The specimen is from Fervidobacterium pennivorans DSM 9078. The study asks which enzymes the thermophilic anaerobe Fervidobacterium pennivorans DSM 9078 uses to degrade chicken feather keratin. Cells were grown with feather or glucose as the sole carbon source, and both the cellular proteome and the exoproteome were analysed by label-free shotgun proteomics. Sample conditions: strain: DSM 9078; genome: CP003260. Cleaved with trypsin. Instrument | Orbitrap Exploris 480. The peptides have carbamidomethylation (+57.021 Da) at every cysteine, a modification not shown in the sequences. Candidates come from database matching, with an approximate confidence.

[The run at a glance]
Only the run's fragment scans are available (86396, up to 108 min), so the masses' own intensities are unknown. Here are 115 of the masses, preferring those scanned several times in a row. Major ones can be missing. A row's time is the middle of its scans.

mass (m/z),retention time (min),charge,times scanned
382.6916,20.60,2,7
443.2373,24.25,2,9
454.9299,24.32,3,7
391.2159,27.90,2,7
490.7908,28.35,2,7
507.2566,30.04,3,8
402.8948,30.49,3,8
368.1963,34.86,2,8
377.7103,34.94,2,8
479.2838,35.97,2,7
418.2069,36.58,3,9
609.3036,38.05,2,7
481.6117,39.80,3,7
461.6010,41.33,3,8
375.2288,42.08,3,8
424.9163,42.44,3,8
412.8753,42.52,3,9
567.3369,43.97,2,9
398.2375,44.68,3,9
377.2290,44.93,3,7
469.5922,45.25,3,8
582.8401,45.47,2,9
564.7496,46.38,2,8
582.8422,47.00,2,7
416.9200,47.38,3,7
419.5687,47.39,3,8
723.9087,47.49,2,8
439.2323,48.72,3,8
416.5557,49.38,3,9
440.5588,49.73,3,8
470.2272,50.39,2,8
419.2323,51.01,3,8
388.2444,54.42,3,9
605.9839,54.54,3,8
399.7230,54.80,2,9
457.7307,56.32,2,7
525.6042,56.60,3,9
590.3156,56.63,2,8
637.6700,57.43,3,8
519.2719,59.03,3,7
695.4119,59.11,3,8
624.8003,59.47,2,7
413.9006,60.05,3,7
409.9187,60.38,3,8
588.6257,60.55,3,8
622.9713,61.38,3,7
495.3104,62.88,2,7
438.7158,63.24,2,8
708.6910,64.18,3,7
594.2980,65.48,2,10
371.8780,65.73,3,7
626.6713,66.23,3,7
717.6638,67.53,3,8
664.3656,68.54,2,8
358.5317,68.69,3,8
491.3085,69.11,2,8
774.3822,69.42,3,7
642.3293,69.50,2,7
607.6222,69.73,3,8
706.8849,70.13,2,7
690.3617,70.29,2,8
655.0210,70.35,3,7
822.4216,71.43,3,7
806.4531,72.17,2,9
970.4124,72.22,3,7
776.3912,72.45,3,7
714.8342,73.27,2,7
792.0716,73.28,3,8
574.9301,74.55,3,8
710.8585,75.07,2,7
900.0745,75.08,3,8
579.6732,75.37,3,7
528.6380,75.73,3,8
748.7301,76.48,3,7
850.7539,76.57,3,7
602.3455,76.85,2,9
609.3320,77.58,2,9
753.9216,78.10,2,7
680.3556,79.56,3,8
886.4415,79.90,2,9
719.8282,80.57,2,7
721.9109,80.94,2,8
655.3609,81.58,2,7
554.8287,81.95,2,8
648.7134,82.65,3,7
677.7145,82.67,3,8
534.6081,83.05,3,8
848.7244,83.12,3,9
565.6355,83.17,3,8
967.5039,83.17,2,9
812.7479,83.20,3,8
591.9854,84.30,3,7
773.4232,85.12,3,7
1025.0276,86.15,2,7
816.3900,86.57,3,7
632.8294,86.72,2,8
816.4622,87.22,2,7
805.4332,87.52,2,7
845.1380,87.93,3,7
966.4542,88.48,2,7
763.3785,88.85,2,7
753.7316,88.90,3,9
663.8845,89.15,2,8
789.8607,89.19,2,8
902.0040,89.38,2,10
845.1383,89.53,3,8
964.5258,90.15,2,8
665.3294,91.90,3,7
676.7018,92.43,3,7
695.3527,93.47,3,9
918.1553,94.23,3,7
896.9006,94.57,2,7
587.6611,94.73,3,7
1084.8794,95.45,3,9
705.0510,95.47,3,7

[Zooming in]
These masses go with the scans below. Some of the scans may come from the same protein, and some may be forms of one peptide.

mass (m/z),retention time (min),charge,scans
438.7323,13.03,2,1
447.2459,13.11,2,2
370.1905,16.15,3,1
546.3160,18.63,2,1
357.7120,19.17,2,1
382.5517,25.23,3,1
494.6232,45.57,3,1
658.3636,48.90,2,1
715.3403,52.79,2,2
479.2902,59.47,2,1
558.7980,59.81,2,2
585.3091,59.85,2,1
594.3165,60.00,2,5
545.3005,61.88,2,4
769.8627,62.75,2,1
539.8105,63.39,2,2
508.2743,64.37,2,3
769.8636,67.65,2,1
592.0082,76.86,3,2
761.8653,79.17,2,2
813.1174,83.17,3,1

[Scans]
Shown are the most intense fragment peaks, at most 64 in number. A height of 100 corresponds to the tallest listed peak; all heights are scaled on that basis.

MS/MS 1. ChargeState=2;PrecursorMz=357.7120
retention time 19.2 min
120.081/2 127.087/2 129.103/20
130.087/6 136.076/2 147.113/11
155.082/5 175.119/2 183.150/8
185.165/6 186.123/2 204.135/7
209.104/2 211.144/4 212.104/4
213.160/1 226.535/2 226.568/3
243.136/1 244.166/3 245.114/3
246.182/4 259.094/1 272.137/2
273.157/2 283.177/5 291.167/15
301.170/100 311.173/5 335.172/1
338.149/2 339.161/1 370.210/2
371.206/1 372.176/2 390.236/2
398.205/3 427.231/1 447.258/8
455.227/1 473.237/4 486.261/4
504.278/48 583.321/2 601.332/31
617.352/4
Interpretation: LPGGVSGK, probability 99%
Source protein: Large ribosomal subunit protein bL9 (rplI, H9UDB2)
Ion assignments: 127.09 -> int PG-CO, 129.10 -> y1-H2O, 130.09 -> y1-NH3, 147.11 -> y1, 155.08 -> int PG, 183.15 -> a2, 186.12 -> y2-H2O, 204.14 -> y2, 211.14 -> b2, 212.10 -> int PGG, 273.16 -> y3-H2O, 291.17 -> y3, 301.17 -> y7++, 311.17 -> int PGGV, 390.24 -> y4, 398.21 -> int PGGVS, 447.26 -> y5, 455.23 -> int PGGVSG, 504.28 -> y6, 583.32 -> y7-H2O, 601.33 -> y7

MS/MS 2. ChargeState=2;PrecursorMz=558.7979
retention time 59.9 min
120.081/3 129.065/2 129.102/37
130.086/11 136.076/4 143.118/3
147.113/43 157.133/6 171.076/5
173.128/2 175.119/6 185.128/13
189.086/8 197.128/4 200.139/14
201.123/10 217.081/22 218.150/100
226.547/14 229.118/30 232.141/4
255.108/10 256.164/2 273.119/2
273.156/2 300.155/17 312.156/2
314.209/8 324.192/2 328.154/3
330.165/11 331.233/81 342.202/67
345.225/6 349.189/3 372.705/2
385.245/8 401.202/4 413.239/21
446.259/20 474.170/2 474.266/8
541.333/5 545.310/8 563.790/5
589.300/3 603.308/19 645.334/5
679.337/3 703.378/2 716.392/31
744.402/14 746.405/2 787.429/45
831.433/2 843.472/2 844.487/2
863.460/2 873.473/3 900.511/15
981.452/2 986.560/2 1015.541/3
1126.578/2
Interpretation: TDIALEELGR, probability 99%
Source protein: 2-oxoacid:acceptor oxidoreductase, gamma subunit, pyruvate/2-ketoisovalerate family (Ferpe_1203, H9UCP8)
Ion assignments: 175.12 -> y1, 189.09 -> a2, 217.08 -> b2, 232.14 -> y2, 300.16 -> int DIA, 312.16 -> b3-H2O, 330.17 -> b3, 345.23 -> y3, 401.20 -> b4, 413.24 -> int DIAL, 474.27 -> y4, 603.31 -> y5, 716.39 -> y6, 787.43 -> y7, 900.51 -> y8, 1015.54 -> y9

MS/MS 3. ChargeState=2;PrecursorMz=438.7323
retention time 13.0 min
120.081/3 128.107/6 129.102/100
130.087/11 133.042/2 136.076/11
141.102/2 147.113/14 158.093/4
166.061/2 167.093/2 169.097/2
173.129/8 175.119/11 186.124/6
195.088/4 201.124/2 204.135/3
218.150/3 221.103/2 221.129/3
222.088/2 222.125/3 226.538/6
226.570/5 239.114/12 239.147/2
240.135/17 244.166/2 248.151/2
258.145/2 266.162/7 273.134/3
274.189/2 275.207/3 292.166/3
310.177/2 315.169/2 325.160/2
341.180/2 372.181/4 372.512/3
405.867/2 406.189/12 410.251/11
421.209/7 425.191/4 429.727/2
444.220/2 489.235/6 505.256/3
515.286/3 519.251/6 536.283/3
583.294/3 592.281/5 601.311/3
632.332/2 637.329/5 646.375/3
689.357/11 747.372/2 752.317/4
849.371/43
Interpretation: [-17.0265]-QKTGFQGK, probability 99%
Source protein: 2-oxoacid:acceptor oxidoreductase, gamma subunit, pyruvate/2-ketoisovalerate family (Ferpe_1203, H9UCP8)
Ion assignments: 120.08 -> imm(F), 129.10 -> y1-H2O, 130.09 -> y1-NH3, 147.11 -> y1, 186.12 -> y2-H2O, 204.14 -> y2, 222.13 -> b2-H2O, 240.14 -> b2, 315.17 -> y3-NH3, 341.18 -> b3, 429.73 -> prec-H2O++, 519.25 -> y5-NH3, 536.28 -> y5, 637.33 -> y6

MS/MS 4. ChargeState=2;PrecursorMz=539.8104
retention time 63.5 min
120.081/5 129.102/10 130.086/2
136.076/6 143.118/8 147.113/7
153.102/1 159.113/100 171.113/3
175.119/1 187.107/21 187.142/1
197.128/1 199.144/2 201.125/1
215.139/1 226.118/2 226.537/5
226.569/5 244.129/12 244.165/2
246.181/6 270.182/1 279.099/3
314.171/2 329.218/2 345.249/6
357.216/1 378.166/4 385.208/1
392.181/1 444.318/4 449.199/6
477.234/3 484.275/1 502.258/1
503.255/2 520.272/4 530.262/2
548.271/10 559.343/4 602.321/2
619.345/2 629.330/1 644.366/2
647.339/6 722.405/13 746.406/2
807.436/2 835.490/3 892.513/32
Interpretation: SVGLYDVVVK, probability 99%
Source protein: Large ribosomal subunit protein bL9 (rplI, H9UDB2)
Ion assignments: 129.10 -> y1-H2O, 130.09 -> y1-NH3, 136.08 -> imm(Y), 143.12 -> int GL-CO, 147.11 -> y1, 159.11 -> a2, 171.11 -> int GL, 187.11 -> b2, 199.14 -> int VV, 226.12 -> b3-H2O, 244.13 -> b3, 246.18 -> y2, 270.18 -> int VGL, 279.10 -> int YD, 314.17 -> int DVV, 329.22 -> a4, 345.25 -> y3, 357.22 -> b4, 378.17 -> int YDV, 392.18 -> int LYD, 444.32 -> y4, 477.23 -> int YDVV, 520.27 -> b5, 559.34 -> y5, 722.41 -> y6, 835.49 -> y7, 892.51 -> y8

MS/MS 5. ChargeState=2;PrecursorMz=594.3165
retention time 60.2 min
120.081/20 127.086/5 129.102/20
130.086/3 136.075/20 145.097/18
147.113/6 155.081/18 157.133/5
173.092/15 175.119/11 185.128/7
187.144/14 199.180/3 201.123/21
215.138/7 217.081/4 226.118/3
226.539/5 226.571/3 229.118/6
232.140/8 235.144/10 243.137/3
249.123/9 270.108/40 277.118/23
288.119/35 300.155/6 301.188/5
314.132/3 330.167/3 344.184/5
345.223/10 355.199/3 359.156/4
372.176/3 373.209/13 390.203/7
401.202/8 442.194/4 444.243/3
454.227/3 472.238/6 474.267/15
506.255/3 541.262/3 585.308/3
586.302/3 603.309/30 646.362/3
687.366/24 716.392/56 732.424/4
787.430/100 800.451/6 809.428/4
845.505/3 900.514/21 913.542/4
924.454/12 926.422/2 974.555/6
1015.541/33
Relative to scan 2, the neutral mass is about 71.04 Da heavier. Recurring here: that scan's y2, y3, y4, y5, y6, y7, y8 and y9. Moved by the same mass: that scan's b2 to 288.12 (b3 here), b3 to 401.20 (b4 here), b4 to 472.24 (b5 here).
Interpretation: ATDIALEELGR, probability 99%
Source protein: 2-oxoacid:acceptor oxidoreductase, gamma subunit, pyruvate/2-ketoisovalerate family (Ferpe_1203, H9UCP8)
Ion assignments: 145.10 -> a2, 155.08 -> b2-H2O, 157.13 -> int IA-CO, 173.09 -> b2, 175.12 -> y1, 185.13 -> int IA, 201.12 -> int DI-CO, 217.08 -> int TD, 229.12 -> int DI, 232.14 -> y2, 270.11 -> b3-H2O, 288.12 -> b3, 300.16 -> int DIA, 330.17 -> int TDI, 345.22 -> y3, 372.18 -> int LEE, 373.21 -> a4, 401.20 -> b4, 444.24 -> a5, 454.23 -> b5-H2O, 472.24 -> b5, 474.27 -> y4, 585.31 -> prec-H2O++, 603.31 -> y5, 716.39 -> y6, 787.43 -> y7, 900.51 -> y8, 1015.54 -> y9

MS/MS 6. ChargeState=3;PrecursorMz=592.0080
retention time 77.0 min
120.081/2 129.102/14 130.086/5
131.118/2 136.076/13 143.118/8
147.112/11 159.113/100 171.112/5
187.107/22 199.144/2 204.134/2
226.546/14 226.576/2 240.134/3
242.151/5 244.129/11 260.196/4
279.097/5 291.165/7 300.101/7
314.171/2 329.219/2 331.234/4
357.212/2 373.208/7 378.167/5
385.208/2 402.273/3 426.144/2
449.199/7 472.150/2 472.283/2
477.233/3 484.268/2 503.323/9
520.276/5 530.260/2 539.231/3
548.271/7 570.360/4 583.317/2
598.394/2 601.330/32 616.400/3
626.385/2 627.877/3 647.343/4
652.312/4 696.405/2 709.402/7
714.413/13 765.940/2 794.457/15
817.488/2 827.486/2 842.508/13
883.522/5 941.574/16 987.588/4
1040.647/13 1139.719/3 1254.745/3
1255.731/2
Against scan 4, the neutral mass is about 695.40 Da heavier. The peaks in common include that scan's b2, b3, b4, b5 and y1. Shifted by that mass: scan 4's y2 to 941.57 (y10 here), y3 to 1040.65 (y11 here), y4 to 1139.72 (y12 here), y5 to 1254.75 (y13 here).
Interpretation: SVGLYDVVVKLPGGVSGK, probability 99%
Source protein: Large ribosomal subunit protein bL9 (rplI, H9UDB2)
Ion assignments: 129.10 -> y1-H2O, 130.09 -> y1-NH3, 136.08 -> imm(Y), 143.12 -> int GL-CO, 147.11 -> y1, 159.11 -> a2, 171.11 -> int GL, 187.11 -> b2, 199.14 -> int VV, 204.13 -> y2, 244.13 -> b3, 279.10 -> int YD, 291.17 -> y3, 314.17 -> int DVV, 329.22 -> a4, 357.21 -> b4, 373.21 -> y4-NH3, 378.17 -> int YDV, 449.20 -> int GLYD, 477.23 -> int YDVV, 520.28 -> b5, 570.36 -> y12++, 583.32 -> y7-H2O, 601.33 -> y7, 627.88 -> y13++, 696.41 -> y8-H2O, 709.40 -> y14++, 714.41 -> y8, 765.94 -> y15++, 794.46 -> y16++, 842.51 -> y9, 941.57 -> y10, 1040.65 -> y11, 1139.72 -> y12, 1254.75 -> y13

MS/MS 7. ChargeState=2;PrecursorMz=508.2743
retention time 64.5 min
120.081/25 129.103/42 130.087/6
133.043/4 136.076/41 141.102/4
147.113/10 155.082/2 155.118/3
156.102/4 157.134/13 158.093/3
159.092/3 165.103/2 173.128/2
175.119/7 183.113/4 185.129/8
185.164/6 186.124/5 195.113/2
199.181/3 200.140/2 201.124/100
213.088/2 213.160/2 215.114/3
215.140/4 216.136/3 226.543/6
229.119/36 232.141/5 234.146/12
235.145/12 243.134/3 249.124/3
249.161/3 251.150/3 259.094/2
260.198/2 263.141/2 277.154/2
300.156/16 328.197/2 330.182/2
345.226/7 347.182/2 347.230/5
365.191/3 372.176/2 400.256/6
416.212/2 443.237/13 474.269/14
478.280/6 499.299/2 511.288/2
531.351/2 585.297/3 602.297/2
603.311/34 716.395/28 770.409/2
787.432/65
Against scan 2, the neutral mass is about 101.05 Da lighter. Shared peaks include that scan's y1, y2, y3, y4, y5, y6 and y7. Shifted by that mass: scan 2's b3 to 229.12 (b2 here), b4 to 300.16 (b3 here).
Interpretation: DIALEELGR, probability 99%
Source protein: 2-oxoacid:acceptor oxidoreductase, gamma subunit, pyruvate/2-ketoisovalerate family (Ferpe_1203, H9UCP8)
Ion assignments: 157.13 -> int IA-CO, 158.09 -> y1-NH3, 175.12 -> y1, 185.13 -> int IA, 201.12 -> a2, 215.11 -> y2-NH3, 215.14 -> int LE-CO, 229.12 -> b2, 232.14 -> y2, 243.13 -> int LE, 259.09 -> int EE, 300.16 -> b3, 328.20 -> y3-NH3, 345.23 -> y3, 372.18 -> int LEE, 474.27 -> y4, 585.30 -> y5-H2O, 603.31 -> y5, 716.40 -> y6, 770.41 -> y7-NH3, 787.43 -> y7

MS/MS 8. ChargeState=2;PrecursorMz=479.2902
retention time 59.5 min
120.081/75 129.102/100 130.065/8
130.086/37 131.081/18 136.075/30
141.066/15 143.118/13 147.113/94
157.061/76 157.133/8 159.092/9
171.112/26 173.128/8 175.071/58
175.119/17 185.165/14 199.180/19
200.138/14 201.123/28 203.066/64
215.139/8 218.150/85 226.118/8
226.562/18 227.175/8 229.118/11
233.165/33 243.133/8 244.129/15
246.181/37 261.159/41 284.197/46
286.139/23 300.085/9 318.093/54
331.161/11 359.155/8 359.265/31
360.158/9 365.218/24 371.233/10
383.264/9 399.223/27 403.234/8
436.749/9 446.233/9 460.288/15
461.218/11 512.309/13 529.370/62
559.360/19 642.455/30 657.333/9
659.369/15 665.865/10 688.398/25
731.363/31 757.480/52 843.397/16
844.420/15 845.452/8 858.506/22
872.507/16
Interpretation: no reliable match
Some peaks fit a peptide that may have been co-isolated: SDDLGILVK (2+), giving 147.11 -> y1, 203.07 -> b2, 246.18 -> y2, 318.09 -> b3, 359.27 -> y3, 529.37 -> y5, 642.46 -> y6, 757.48 -> y7, 872.51 -> y8

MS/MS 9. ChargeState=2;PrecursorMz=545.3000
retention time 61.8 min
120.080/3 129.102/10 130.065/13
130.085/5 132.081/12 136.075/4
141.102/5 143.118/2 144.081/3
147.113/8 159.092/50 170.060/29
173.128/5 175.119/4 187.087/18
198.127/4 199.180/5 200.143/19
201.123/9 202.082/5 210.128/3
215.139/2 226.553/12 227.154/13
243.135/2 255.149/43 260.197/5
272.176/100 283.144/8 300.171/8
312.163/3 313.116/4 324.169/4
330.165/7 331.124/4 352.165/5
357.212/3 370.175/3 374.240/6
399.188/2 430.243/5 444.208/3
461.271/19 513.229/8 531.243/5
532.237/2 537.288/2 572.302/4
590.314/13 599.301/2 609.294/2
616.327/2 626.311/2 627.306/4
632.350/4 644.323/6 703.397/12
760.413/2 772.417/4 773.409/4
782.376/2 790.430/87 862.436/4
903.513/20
Interpretation: WISLESNIK, probability 99%
Source protein: Large ribosomal subunit protein bL9 (rplI, H9UDB2)
Ion assignments: 129.10 -> y1-H2O, 130.09 -> y1-NH3, 147.11 -> y1, 159.09 -> imm(W), 173.13 -> int IS-CO, 201.12 -> int IS, 202.08 -> int SN, 215.14 -> int LE-CO, 243.14 -> int LE, 260.20 -> y2, 272.18 -> a2, 300.17 -> b2, 313.12 -> int ESN-H2O, 330.17 -> int SLE, 331.12 -> int ESN, 357.21 -> y3-NH3, 374.24 -> y3, 444.21 -> int LESN, 461.27 -> y4, 572.30 -> y5-H2O, 590.31 -> y5, 703.40 -> y6, 772.42 -> y7-H2O, 773.41 -> y7-NH3, 790.43 -> y7, 903.51 -> y8

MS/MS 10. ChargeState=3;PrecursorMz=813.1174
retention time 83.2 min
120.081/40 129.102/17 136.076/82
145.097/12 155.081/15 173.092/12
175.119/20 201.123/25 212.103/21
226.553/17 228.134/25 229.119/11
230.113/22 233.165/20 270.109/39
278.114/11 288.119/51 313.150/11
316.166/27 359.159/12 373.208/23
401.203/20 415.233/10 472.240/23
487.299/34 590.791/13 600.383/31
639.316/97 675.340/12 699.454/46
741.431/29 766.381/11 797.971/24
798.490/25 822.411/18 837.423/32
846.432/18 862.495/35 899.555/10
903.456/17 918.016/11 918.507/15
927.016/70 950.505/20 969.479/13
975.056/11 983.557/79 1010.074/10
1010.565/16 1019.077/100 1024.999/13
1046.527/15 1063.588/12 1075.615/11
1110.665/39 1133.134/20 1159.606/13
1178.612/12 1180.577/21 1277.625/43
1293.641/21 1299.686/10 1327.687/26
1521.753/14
Relative to scan 5, the neutral mass is about 1249.71 Da heavier. Recurring here: scan 5's b2, b3, b4, b5 and y1.
Interpretation: ATDIALEELGRGTPNTVVLGAIAR, probability 99%
Source protein: 2-oxoacid:acceptor oxidoreductase, gamma subunit, pyruvate/2-ketoisovalerate family (Ferpe_1203, H9UCP8)
Ion assignments: 145.10 -> a2, 155.08 -> b2-H2O, 173.09 -> b2, 175.12 -> y1, 201.12 -> int TV, 212.10 -> int PN, 229.12 -> int DI, 270.11 -> b3-H2O, 288.12 -> b3, 313.15 -> int TPN, 373.21 -> a4, 401.20 -> b4, 472.24 -> b5, 487.30 -> y5, 600.38 -> y6, 699.45 -> y7, 741.43 -> y15++, 797.97 -> y16++, 862.50 -> y17++, 918.02 -> y18-H2O++, 918.51 -> y18-NH3++, 927.02 -> y18++, 983.56 -> y19++, 1010.07 -> y20-H2O++, 1010.57 -> y20-NH3++, 1019.08 -> y20++, 1075.62 -> y21++, 1110.67 -> y11, 1133.13 -> y22++, 1299.69 -> a13, 1327.69 -> b13, 1521.75 -> b15-NH3
Further peaks fit a co-eluting peptide: FIGSGKLDGNGIPPNFFSDINAR (3+), giving 675.34 -> y6, 822.41 -> y7, 969.48 -> y8, 1046.53 -> b11, 1159.61 -> b12, 1180.58 -> y10, 1277.63 -> y11

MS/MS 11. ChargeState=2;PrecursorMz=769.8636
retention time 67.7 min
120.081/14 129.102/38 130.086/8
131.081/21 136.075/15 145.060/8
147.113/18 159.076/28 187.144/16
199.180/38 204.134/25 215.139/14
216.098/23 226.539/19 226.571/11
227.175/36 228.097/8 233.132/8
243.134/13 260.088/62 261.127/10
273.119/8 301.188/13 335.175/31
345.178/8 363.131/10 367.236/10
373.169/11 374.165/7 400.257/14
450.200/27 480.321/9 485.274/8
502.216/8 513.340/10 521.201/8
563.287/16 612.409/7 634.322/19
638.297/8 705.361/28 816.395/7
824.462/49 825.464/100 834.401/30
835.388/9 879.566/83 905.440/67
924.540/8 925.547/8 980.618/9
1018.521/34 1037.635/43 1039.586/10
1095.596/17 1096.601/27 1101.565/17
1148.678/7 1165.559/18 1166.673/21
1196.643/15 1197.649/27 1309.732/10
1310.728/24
Interpretation: SASQM[+15.9949]LAEAALDMGK, probability 99%
Source protein: 2-oxoacid:acceptor oxidoreductase, gamma subunit, pyruvate/2-ketoisovalerate family (Ferpe_1203, H9UCP8)
Ion assignments: 129.10 -> y1-H2O, 130.09 -> y1-NH3, 131.08 -> a2, 147.11 -> y1, 159.08 -> b2, 204.13 -> y2, 228.10 -> b3-H2O, 335.18 -> y3, 363.13 -> int SQM[+15.9949], 374.17 -> b4, 450.20 -> y4, 521.20 -> b5, 563.29 -> y5, 634.32 -> y6, 705.36 -> y7, 816.40 -> y8-H2O, 834.40 -> y8, 905.44 -> y9, 1018.52 -> y10, 1101.57 -> y11-CH4SO, 1165.56 -> y11

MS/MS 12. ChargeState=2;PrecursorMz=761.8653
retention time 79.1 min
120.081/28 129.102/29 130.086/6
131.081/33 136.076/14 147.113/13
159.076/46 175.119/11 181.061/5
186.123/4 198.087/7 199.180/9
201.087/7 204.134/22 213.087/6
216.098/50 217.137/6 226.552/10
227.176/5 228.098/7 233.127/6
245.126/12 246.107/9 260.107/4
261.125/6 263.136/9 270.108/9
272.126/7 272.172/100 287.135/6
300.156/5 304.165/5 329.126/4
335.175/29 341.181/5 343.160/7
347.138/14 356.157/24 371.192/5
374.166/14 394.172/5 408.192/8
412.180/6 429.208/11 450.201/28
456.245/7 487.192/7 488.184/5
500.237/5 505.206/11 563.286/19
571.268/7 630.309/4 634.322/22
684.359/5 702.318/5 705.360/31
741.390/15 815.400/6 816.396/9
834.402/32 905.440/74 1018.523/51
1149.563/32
Compared with scan 11, the neutral mass is about 16.00 Da lighter. The peaks in common include that scan's y3, y4, y5, y6, y7, y8, y9 and y10. Shifted by that mass: scan 11's b5 to 505.21, y11 to 1149.56.
Interpretation: SASQMLAEAALDMGK, probability 99%
Source protein: 2-oxoacid:acceptor oxidoreductase, gamma subunit, pyruvate/2-ketoisovalerate family (Ferpe_1203, H9UCP8)
Ion assignments: 129.10 -> y1-H2O, 130.09 -> y1-NH3, 131.08 -> a2, 147.11 -> y1, 159.08 -> b2, 186.12 -> y2-H2O, 198.09 -> int SQ-H2O, 201.09 -> int AE, 204.13 -> y2, 216.10 -> int SQ, 228.10 -> b3-H2O, 246.11 -> b3, 260.11 -> int QM, 272.13 -> int AEA, 287.14 -> int ASQ, 300.16 -> int ALD, 329.13 -> int SQM-H2O, 335.18 -> y3, 343.16 -> int AEAA, 347.14 -> int SQM, 356.16 -> b4-H2O, 371.19 -> int AALD, 374.17 -> b4, 450.20 -> y4, 487.19 -> b5-H2O, 488.18 -> b5-NH3, 505.21 -> b5, 563.29 -> y5, 630.31 -> y12-H2O++, 634.32 -> y6, 705.36 -> y7, 816.40 -> y8-H2O, 834.40 -> y8, 905.44 -> y9, 1018.52 -> y10, 1149.56 -> y11

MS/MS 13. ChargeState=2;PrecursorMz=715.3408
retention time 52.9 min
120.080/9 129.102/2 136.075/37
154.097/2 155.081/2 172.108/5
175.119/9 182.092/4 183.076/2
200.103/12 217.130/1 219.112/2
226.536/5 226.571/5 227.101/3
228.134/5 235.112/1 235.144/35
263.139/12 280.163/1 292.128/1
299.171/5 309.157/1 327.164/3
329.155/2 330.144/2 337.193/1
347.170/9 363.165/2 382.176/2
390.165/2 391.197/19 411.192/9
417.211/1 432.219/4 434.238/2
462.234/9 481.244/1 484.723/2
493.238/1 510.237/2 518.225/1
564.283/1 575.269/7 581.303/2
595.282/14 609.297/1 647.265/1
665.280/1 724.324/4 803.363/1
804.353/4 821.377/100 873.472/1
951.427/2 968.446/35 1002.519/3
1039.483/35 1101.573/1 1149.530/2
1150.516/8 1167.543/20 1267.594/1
Interpretation: YVQAFPEYGAER, probability 99%
Source protein: 2-oxoacid:acceptor oxidoreductase, gamma subunit, pyruvate/2-ketoisovalerate family (Ferpe_1203, H9UCP8)
Ion assignments: 120.08 -> imm(F), 136.08 -> imm(Y), 172.11 -> int QA-CO, 175.12 -> y1, 200.10 -> int QA, 219.11 -> int AF, 227.10 -> int PE, 228.13 -> int VQ, 235.14 -> a2, 263.14 -> b2, 292.13 -> int YGA, 299.17 -> int VQA, 347.17 -> int QAF, 390.17 -> int PEY, 391.20 -> b3, 411.19 -> y7++, 432.22 -> y4, 434.24 -> a4, 462.23 -> b4, 484.72 -> y8++, 518.23 -> int PEYGA, 575.27 -> y10-H2O++, 581.30 -> a5, 595.28 -> y5, 609.30 -> b5, 647.27 -> int PEYGAE, 724.32 -> y6, 803.36 -> y7-H2O, 804.35 -> y7-NH3, 821.38 -> y7, 951.43 -> y8-NH3, 968.45 -> y8, 1039.48 -> y9, 1149.53 -> y10-H2O, 1150.52 -> y10-NH3, 1167.54 -> y10

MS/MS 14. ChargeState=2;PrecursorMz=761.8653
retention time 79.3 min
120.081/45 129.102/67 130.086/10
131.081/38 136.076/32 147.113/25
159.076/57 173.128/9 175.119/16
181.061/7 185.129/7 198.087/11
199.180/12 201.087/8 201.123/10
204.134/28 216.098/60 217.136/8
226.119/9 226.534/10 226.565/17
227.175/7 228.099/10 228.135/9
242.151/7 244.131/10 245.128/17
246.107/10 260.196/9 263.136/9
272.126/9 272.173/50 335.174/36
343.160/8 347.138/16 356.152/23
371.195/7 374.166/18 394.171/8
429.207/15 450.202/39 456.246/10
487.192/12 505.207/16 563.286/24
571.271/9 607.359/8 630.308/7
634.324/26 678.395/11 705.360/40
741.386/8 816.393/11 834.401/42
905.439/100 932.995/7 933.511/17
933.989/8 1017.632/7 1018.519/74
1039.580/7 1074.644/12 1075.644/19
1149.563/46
The same precursor as scan 12 and at about the same time. Recurring here: that scan's y4, y5, y6, y7, y8, y9, y10 and y11.
Interpretation: SASQMLAEAALDMGK, probability 99%
Source protein: 2-oxoacid:acceptor oxidoreductase, gamma subunit, pyruvate/2-ketoisovalerate family (Ferpe_1203, H9UCP8)
Ion assignments: 129.10 -> y1-H2O, 130.09 -> y1-NH3, 131.08 -> a2, 147.11 -> y1, 159.08 -> b2, 185.13 -> int LA, 198.09 -> int SQ-H2O, 201.09 -> int AE, 204.13 -> y2, 216.10 -> int SQ, 228.10 -> b3-H2O, 246.11 -> b3, 272.13 -> int AEA, 335.17 -> y3, 343.16 -> int AEAA, 347.14 -> int SQM, 356.15 -> b4-H2O, 371.20 -> int AALD, 374.17 -> b4, 450.20 -> y4, 487.19 -> b5-H2O, 505.21 -> b5, 563.29 -> y5, 630.31 -> y12-H2O++, 634.32 -> y6, 705.36 -> y7, 816.39 -> y8-H2O, 834.40 -> y8, 905.44 -> y9, 1018.52 -> y10, 1149.56 -> y11

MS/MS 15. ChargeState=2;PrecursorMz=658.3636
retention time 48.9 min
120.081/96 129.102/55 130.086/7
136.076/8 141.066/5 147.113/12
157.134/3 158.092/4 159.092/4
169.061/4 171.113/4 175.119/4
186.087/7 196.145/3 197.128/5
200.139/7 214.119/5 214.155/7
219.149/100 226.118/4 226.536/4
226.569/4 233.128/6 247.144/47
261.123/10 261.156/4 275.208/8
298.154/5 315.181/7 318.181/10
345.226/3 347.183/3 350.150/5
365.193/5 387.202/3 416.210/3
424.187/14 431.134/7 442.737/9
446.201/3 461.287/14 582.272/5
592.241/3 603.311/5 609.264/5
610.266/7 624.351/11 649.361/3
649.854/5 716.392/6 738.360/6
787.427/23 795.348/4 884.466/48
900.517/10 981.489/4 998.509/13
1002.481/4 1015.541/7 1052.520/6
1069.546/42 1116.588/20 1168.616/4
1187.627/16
Against scan 5, this peptide measures about 128.09 Da heavier. Shared peaks include that scan's y1, y3, y5, y6, y7, y8 and y9. Shifted by that mass: scan 5's b3 to 416.21 (b4 here).
Interpretation: KATDIALEELGR, probability 99%
Source protein: 2-oxoacid:acceptor oxidoreductase, gamma subunit, pyruvate/2-ketoisovalerate family (Ferpe_1203, H9UCP8)
Ion assignments: 158.09 -> y1-NH3, 175.12 -> y1, 200.14 -> b2, 345.23 -> y3, 416.21 -> b4, 603.31 -> y5, 649.36 -> prec-H2O++, 649.85 -> prec-NH3++, 716.39 -> y6, 787.43 -> y7, 900.52 -> y8, 998.51 -> y9-NH3, 1015.54 -> y9, 1116.59 -> y10, 1187.63 -> y11

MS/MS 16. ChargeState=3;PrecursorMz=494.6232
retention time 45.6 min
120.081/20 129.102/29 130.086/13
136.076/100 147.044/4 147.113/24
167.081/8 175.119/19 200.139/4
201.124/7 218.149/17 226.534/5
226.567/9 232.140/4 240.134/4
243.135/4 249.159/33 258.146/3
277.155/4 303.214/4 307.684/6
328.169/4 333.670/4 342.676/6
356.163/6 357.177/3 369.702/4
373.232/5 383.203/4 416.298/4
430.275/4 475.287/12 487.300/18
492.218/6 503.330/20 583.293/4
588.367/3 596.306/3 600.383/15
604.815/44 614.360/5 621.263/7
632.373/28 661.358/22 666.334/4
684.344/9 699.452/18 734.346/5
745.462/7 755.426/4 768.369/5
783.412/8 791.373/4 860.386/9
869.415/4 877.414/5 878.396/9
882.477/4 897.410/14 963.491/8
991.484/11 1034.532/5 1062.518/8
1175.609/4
Compared with scan 10, this peptide measures about 955.48 Da lighter. The peaks in common include scan 10's y1, y5, y6 and y7.
Interpretation: GRGTPNTVVLGAIAR, probability 99%
Source protein: 2-oxoacid:acceptor oxidoreductase, gamma subunit, pyruvate/2-ketoisovalerate family (Ferpe_1203, H9UCP8)
Ion assignments: 175.12 -> y1, 333.67 -> b7-H2O++, 342.68 -> b7++, 383.20 -> b8-H2O++, 430.28 -> y4, 487.30 -> y5, 583.29 -> b6, 600.38 -> y6, 666.33 -> b7-H2O, 684.34 -> b7, 699.45 -> y7, 783.41 -> b8, 882.48 -> b9

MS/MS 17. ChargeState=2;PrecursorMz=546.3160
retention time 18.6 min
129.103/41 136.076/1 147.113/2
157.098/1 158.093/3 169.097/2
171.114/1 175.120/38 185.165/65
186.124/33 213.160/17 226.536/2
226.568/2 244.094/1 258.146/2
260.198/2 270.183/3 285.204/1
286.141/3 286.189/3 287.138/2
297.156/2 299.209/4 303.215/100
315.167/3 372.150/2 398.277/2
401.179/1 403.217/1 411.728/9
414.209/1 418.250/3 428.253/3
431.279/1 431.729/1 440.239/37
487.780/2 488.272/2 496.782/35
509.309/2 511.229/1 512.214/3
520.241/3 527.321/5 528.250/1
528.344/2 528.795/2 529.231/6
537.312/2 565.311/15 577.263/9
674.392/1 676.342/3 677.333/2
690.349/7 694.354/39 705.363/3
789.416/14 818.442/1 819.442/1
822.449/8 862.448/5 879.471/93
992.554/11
Interpretation: VLGKEFDKR, probability 99%
Source protein: Large ribosomal subunit protein bL9 (rplI, H9UDB2)
Ion assignments: 158.09 -> y1-NH3, 171.11 -> int LG, 175.12 -> y1, 185.17 -> a2, 186.12 -> int GK, 213.16 -> b2, 258.15 -> int KE, 270.18 -> b3, 285.20 -> y2-H2O, 286.19 -> y2-NH3, 297.16 -> int GKE-H2O, 299.21 -> int LGK, 303.22 -> y2, 315.17 -> int GKE, 398.28 -> b4, 403.22 -> y6-NH3++, 411.73 -> y6++, 428.25 -> int LGKE, 431.73 -> y7-NH3++, 440.24 -> y7++, 487.78 -> y8-H2O++, 488.27 -> y8-NH3++, 496.78 -> y8++, 509.31 -> b5-H2O, 520.24 -> int KEFD, 527.32 -> b5, 537.31 -> prec-H2O++, 565.31 -> y4, 674.39 -> b6, 676.34 -> y5-H2O, 677.33 -> y5-NH3, 694.35 -> y5, 789.42 -> b7, 822.45 -> y6, 862.45 -> y7-NH3, 879.47 -> y7, 992.55 -> y8

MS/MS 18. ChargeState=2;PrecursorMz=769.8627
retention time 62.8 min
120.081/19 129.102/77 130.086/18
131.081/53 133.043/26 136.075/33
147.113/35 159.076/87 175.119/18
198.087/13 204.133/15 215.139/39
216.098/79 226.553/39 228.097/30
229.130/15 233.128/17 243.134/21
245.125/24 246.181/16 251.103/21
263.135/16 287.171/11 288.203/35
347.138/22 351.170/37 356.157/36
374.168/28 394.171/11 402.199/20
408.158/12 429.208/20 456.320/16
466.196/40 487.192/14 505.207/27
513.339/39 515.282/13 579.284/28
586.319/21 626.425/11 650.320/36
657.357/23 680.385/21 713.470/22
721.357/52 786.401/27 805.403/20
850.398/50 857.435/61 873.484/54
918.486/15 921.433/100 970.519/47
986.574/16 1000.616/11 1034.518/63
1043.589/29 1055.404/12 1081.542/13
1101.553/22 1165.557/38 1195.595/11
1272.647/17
Same precursor as scan 11, but 5 min earlier. A modification may sit on another residue here, which would move the fragments between the two sites. The peaks in common include scan 11's b2, b4, y1, y2 and y11.
Interpretation: SASQMLAEAALDM[+15.9949]GK, probability 99%
Source protein: 2-oxoacid:acceptor oxidoreductase, gamma subunit, pyruvate/2-ketoisovalerate family (Ferpe_1203, H9UCP8)
Ion assignments: 129.10 -> y1-H2O, 130.09 -> y1-NH3, 131.08 -> a2, 147.11 -> y1, 159.08 -> b2, 198.09 -> int SQ-H2O, 204.13 -> y2, 216.10 -> int SQ, 228.10 -> b3-H2O, 287.17 -> y3-CH4SO, 347.14 -> int SQM, 351.17 -> y3, 356.16 -> b4-H2O, 374.17 -> b4, 402.20 -> y4-CH4SO, 466.20 -> y4, 487.19 -> b5-H2O, 505.21 -> b5, 515.28 -> y5-CH4SO, 579.28 -> y5, 586.32 -> y6-CH4SO, 650.32 -> y6, 657.36 -> y7-CH4SO, 721.36 -> y7, 786.40 -> y8-CH4SO, 850.40 -> y8, 857.44 -> y9-CH4SO, 921.43 -> y9, 970.52 -> y10-CH4SO, 1034.52 -> y10, 1101.55 -> y11-CH4SO, 1165.56 -> y11

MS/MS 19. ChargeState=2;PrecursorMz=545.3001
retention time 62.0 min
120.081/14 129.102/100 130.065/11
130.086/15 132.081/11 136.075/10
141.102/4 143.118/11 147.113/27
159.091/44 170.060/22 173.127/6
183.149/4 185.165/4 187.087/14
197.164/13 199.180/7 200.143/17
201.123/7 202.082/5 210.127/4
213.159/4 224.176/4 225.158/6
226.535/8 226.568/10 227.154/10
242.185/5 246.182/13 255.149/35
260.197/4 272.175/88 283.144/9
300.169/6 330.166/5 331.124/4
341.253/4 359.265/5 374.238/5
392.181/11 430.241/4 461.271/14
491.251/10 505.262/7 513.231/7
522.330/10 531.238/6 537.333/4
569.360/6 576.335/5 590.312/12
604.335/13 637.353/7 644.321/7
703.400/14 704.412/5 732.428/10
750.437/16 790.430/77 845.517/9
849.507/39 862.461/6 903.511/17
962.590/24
Same precursor as scan 9 and at about the same time. The peaks in common include that scan's y1, y2, y3, y4, y5, y6, y7 and y8.
Interpretation: WISLESNIK, probability 99%
Source protein: Large ribosomal subunit protein bL9 (rplI, H9UDB2)
Ion assignments: 129.10 -> y1-H2O, 130.09 -> y1-NH3, 147.11 -> y1, 159.09 -> imm(W), 260.20 -> y2, 272.18 -> a2, 300.17 -> b2, 330.17 -> int SLE, 331.12 -> int ESN, 374.24 -> y3, 461.27 -> y4, 590.31 -> y5, 703.40 -> y6, 790.43 -> y7, 903.51 -> y8
Further peaks fit a co-eluting peptide: KLVLDYLVK (2+), giving 242.19 -> b2, 246.18 -> y2, 341.25 -> b3, 359.27 -> y3, 522.33 -> y4, 637.35 -> y5, 732.43 -> b6, 750.44 -> y6, 845.52 -> b7, 849.51 -> y7, 962.59 -> y8

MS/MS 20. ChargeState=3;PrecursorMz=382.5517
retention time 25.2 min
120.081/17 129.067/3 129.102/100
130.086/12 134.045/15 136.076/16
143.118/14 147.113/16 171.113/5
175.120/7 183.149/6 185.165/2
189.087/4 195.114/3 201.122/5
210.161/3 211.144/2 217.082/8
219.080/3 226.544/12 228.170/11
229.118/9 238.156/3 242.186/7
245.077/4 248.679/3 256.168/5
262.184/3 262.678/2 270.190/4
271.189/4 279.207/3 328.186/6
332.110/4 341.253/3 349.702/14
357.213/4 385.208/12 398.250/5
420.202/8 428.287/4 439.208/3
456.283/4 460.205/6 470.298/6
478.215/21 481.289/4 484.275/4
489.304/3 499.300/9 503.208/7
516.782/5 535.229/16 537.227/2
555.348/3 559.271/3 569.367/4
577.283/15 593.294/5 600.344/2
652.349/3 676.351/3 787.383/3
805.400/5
Interpretation: IKVEVVKSED, probability 99%
Source protein: Large ribosomal subunit protein bL9 (rplI, H9UDB2)
Ion assignments: 134.05 -> y1, 242.19 -> b2, 245.08 -> y2-H2O, 328.19 -> int VEV, 332.11 -> y3-H2O, 341.25 -> b3, 357.21 -> int KVE, 456.28 -> int KVEV, 460.21 -> y4-H2O, 470.30 -> b4, 478.22 -> y4, 516.78 -> y9++, 559.27 -> y5-H2O, 569.37 -> b5, 577.28 -> y5, 676.35 -> y6, 787.38 -> y7-H2O, 805.40 -> y7

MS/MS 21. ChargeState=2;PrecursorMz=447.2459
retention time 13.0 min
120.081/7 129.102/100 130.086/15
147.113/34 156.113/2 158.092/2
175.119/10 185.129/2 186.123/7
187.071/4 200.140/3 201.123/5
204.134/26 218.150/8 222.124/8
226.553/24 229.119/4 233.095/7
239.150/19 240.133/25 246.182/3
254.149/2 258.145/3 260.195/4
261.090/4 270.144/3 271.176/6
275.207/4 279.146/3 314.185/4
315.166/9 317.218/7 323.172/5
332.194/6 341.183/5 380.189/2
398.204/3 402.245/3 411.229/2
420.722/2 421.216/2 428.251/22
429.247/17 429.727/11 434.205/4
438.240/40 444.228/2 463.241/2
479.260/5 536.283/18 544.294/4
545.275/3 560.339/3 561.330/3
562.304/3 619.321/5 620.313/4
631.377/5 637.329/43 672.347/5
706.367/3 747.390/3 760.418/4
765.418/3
Compared with scan 3, this peptide measures about 17.03 Da heavier. The peaks in common include scan 3's y1, y2, y5 and y6.
Interpretation: QKTGFQGK, probability 99%
Source protein: 2-oxoacid:acceptor oxidoreductase, gamma subunit, pyruvate/2-ketoisovalerate family (Ferpe_1203, H9UCP8)
Ion assignments: 120.08 -> imm(F), 129.10 -> y1-H2O, 130.09 -> y1-NH3, 147.11 -> y1, 186.12 -> y2-H2O, 204.13 -> y2, 239.15 -> b2-H2O, 240.13 -> y4++, 314.19 -> y3-H2O, 315.17 -> y3-NH3, 332.19 -> y3, 341.18 -> b3-NH3, 398.20 -> b4-NH3, 434.21 -> int TGFQ, 438.24 -> prec-H2O++, 479.26 -> y4, 536.28 -> y5, 544.29 -> b5-H2O, 545.28 -> b5-NH3, 562.30 -> b5, 619.32 -> y6-H2O, 620.31 -> y6-NH3, 637.33 -> y6, 672.35 -> b6-H2O, 747.39 -> b7, 765.42 -> y7

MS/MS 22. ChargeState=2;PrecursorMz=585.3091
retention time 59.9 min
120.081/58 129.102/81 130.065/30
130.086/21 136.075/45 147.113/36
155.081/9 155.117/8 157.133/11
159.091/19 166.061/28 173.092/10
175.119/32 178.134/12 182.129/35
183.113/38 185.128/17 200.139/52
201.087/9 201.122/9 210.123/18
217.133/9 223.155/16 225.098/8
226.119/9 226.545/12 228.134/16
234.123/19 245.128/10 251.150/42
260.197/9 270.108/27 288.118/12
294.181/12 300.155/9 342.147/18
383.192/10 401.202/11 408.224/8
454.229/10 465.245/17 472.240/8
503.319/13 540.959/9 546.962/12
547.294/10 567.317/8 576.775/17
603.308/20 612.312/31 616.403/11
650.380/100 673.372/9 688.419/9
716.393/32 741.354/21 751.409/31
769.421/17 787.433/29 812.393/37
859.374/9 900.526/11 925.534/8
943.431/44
Relative to scan 5, this peptide measures about 18.01 Da lighter. The peaks in common include that scan's b2, y1, y5, y6 and y7. Moved by the same mass: that scan's b3 to 270.11, b4 to 383.19, b5 to 454.23.
Interpretation: ATD[-18.0106]IALEELGR, probability 55%; alternatively AT[-18.0106]DIALEELGR, probability 10%; alternatively another sequence or form, probability 35%
Localization is not certain.
Source protein: 2-oxoacid:acceptor oxidoreductase, gamma subunit, pyruvate/2-ketoisovalerate family (Ferpe_1203, H9UCP8), if the peptide is right
Ion assignments, taking the likeliest candidate: 155.08 -> b2-H2O, 173.09 -> b2, 175.12 -> y1, 270.11 -> b3, 383.19 -> b4, 454.23 -> b5, 567.32 -> b6, 603.31 -> y5, 716.39 -> y6, 769.42 -> y7-H2O, 787.43 -> y7

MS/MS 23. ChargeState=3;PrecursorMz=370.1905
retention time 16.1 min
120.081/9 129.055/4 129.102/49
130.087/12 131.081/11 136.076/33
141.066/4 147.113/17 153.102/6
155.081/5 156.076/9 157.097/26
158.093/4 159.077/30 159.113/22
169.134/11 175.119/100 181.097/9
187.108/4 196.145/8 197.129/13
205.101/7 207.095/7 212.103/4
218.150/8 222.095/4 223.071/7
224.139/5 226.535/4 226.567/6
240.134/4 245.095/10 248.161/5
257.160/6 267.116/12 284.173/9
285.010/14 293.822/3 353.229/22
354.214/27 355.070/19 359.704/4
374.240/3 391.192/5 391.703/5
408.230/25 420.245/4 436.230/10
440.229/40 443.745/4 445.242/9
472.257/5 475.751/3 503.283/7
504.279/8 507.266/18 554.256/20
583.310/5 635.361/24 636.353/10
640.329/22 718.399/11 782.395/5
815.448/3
Interpretation: TGAPM[+15.9949]KAFNR, probability 99%
Source protein: 2-oxoacid:acceptor oxidoreductase, gamma subunit, pyruvate/2-ketoisovalerate family (Ferpe_1203, H9UCP8)
Ion assignments: 120.08 -> imm(F), 131.08 -> a2, 141.07 -> b2-H2O, 158.09 -> y1-NH3, 159.08 -> b2, 175.12 -> y1, 212.10 -> b3-H2O, 293.82 -> y7+++, 359.70 -> y6-CH4SO++, 391.70 -> y6++, 408.23 -> y7-CH4SO++, 436.23 -> y3, 440.23 -> y7++, 443.75 -> y8-CH4SO++, 475.75 -> y8++, 507.27 -> y4, 635.36 -> y5, 718.40 -> y6-CH4SO, 782.40 -> y6, 815.45 -> y7-CH4SO

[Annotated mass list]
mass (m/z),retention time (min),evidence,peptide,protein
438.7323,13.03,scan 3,[-17.0265]-QKTGFQGK,"2-oxoacid:acceptor oxidoreductase, gamma subunit, pyruvate/2-ketoisovalerate family (H9UCP8)"
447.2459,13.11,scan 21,QKTGFQGK,"2-oxoacid:acceptor oxidoreductase, gamma subunit, pyruvate/2-ketoisovalerate family (H9UCP8)"
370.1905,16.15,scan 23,TGAPM[+15.9949]KAFNR,"2-oxoacid:acceptor oxidoreductase, gamma subunit, pyruvate/2-ketoisovalerate family (H9UCP8)"
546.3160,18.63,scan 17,VLGKEFDKR,rplI
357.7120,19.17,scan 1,LPGGVSGK,rplI
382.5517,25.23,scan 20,IKVEVVKSED,rplI
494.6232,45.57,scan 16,GRGTPNTVVLGAIAR,"2-oxoacid:acceptor oxidoreductase, gamma subunit, pyruvate/2-ketoisovalerate family (H9UCP8)"
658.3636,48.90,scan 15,KATDIALEELGR,"2-oxoacid:acceptor oxidoreductase, gamma subunit, pyruvate/2-ketoisovalerate family (H9UCP8)"
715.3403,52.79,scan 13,YVQAFPEYGAER,"2-oxoacid:acceptor oxidoreductase, gamma subunit, pyruvate/2-ketoisovalerate family (H9UCP8)"
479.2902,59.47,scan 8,unassigned,-
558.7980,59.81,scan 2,TDIALEELGR,"2-oxoacid:acceptor oxidoreductase, gamma subunit, pyruvate/2-ketoisovalerate family (H9UCP8)"
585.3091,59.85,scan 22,ATD[-18.0106]IALEELGR (uncertain),"2-oxoacid:acceptor oxidoreductase, gamma subunit, pyruvate/2-ketoisovalerate family (H9UCP8), if the peptide is right"
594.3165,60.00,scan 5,ATDIALEELGR,"2-oxoacid:acceptor oxidoreductase, gamma subunit, pyruvate/2-ketoisovalerate family (H9UCP8)"
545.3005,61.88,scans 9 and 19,WISLESNIK,rplI
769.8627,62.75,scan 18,SASQMLAEAALDM[+15.9949]GK,"2-oxoacid:acceptor oxidoreductase, gamma subunit, pyruvate/2-ketoisovalerate family (H9UCP8)"
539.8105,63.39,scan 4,SVGLYDVVVK,rplI
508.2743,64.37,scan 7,DIALEELGR,"2-oxoacid:acceptor oxidoreductase, gamma subunit, pyruvate/2-ketoisovalerate family (H9UCP8)"
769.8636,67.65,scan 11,SASQM[+15.9949]LAEAALDMGK,"2-oxoacid:acceptor oxidoreductase, gamma subunit, pyruvate/2-ketoisovalerate family (H9UCP8)"
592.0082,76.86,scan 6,SVGLYDVVVKLPGGVSGK,rplI
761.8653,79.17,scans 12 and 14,SASQMLAEAALDMGK,"2-oxoacid:acceptor oxidoreductase, gamma subunit, pyruvate/2-ketoisovalerate family (H9UCP8)"
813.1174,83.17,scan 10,ATDIALEELGRGTPNTVVLGAIAR,"2-oxoacid:acceptor oxidoreductase, gamma subunit, pyruvate/2-ketoisovalerate family (H9UCP8)"

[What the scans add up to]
- Scans 1, 4, 6, 9, 17, 19 and 20: 6 peptides of Large ribosomal subunit protein bL9 (rplI, H9UDB2). These scans cover residues 105-150 of its 150 residues.
- Scans 2, 3, 5, 7, 10, 11, 12, 13, 14, 15, 16, 18, 21 and 23: 10 peptides of 2-oxoacid:acceptor oxidoreductase, gamma subunit, pyruvate/2-ketoisovalerate family (Ferpe_1203, H9UCP8). These scans cover residues 20-56, 110-117 and 122-146 of its 191 residues. Scan 22 may belong here too.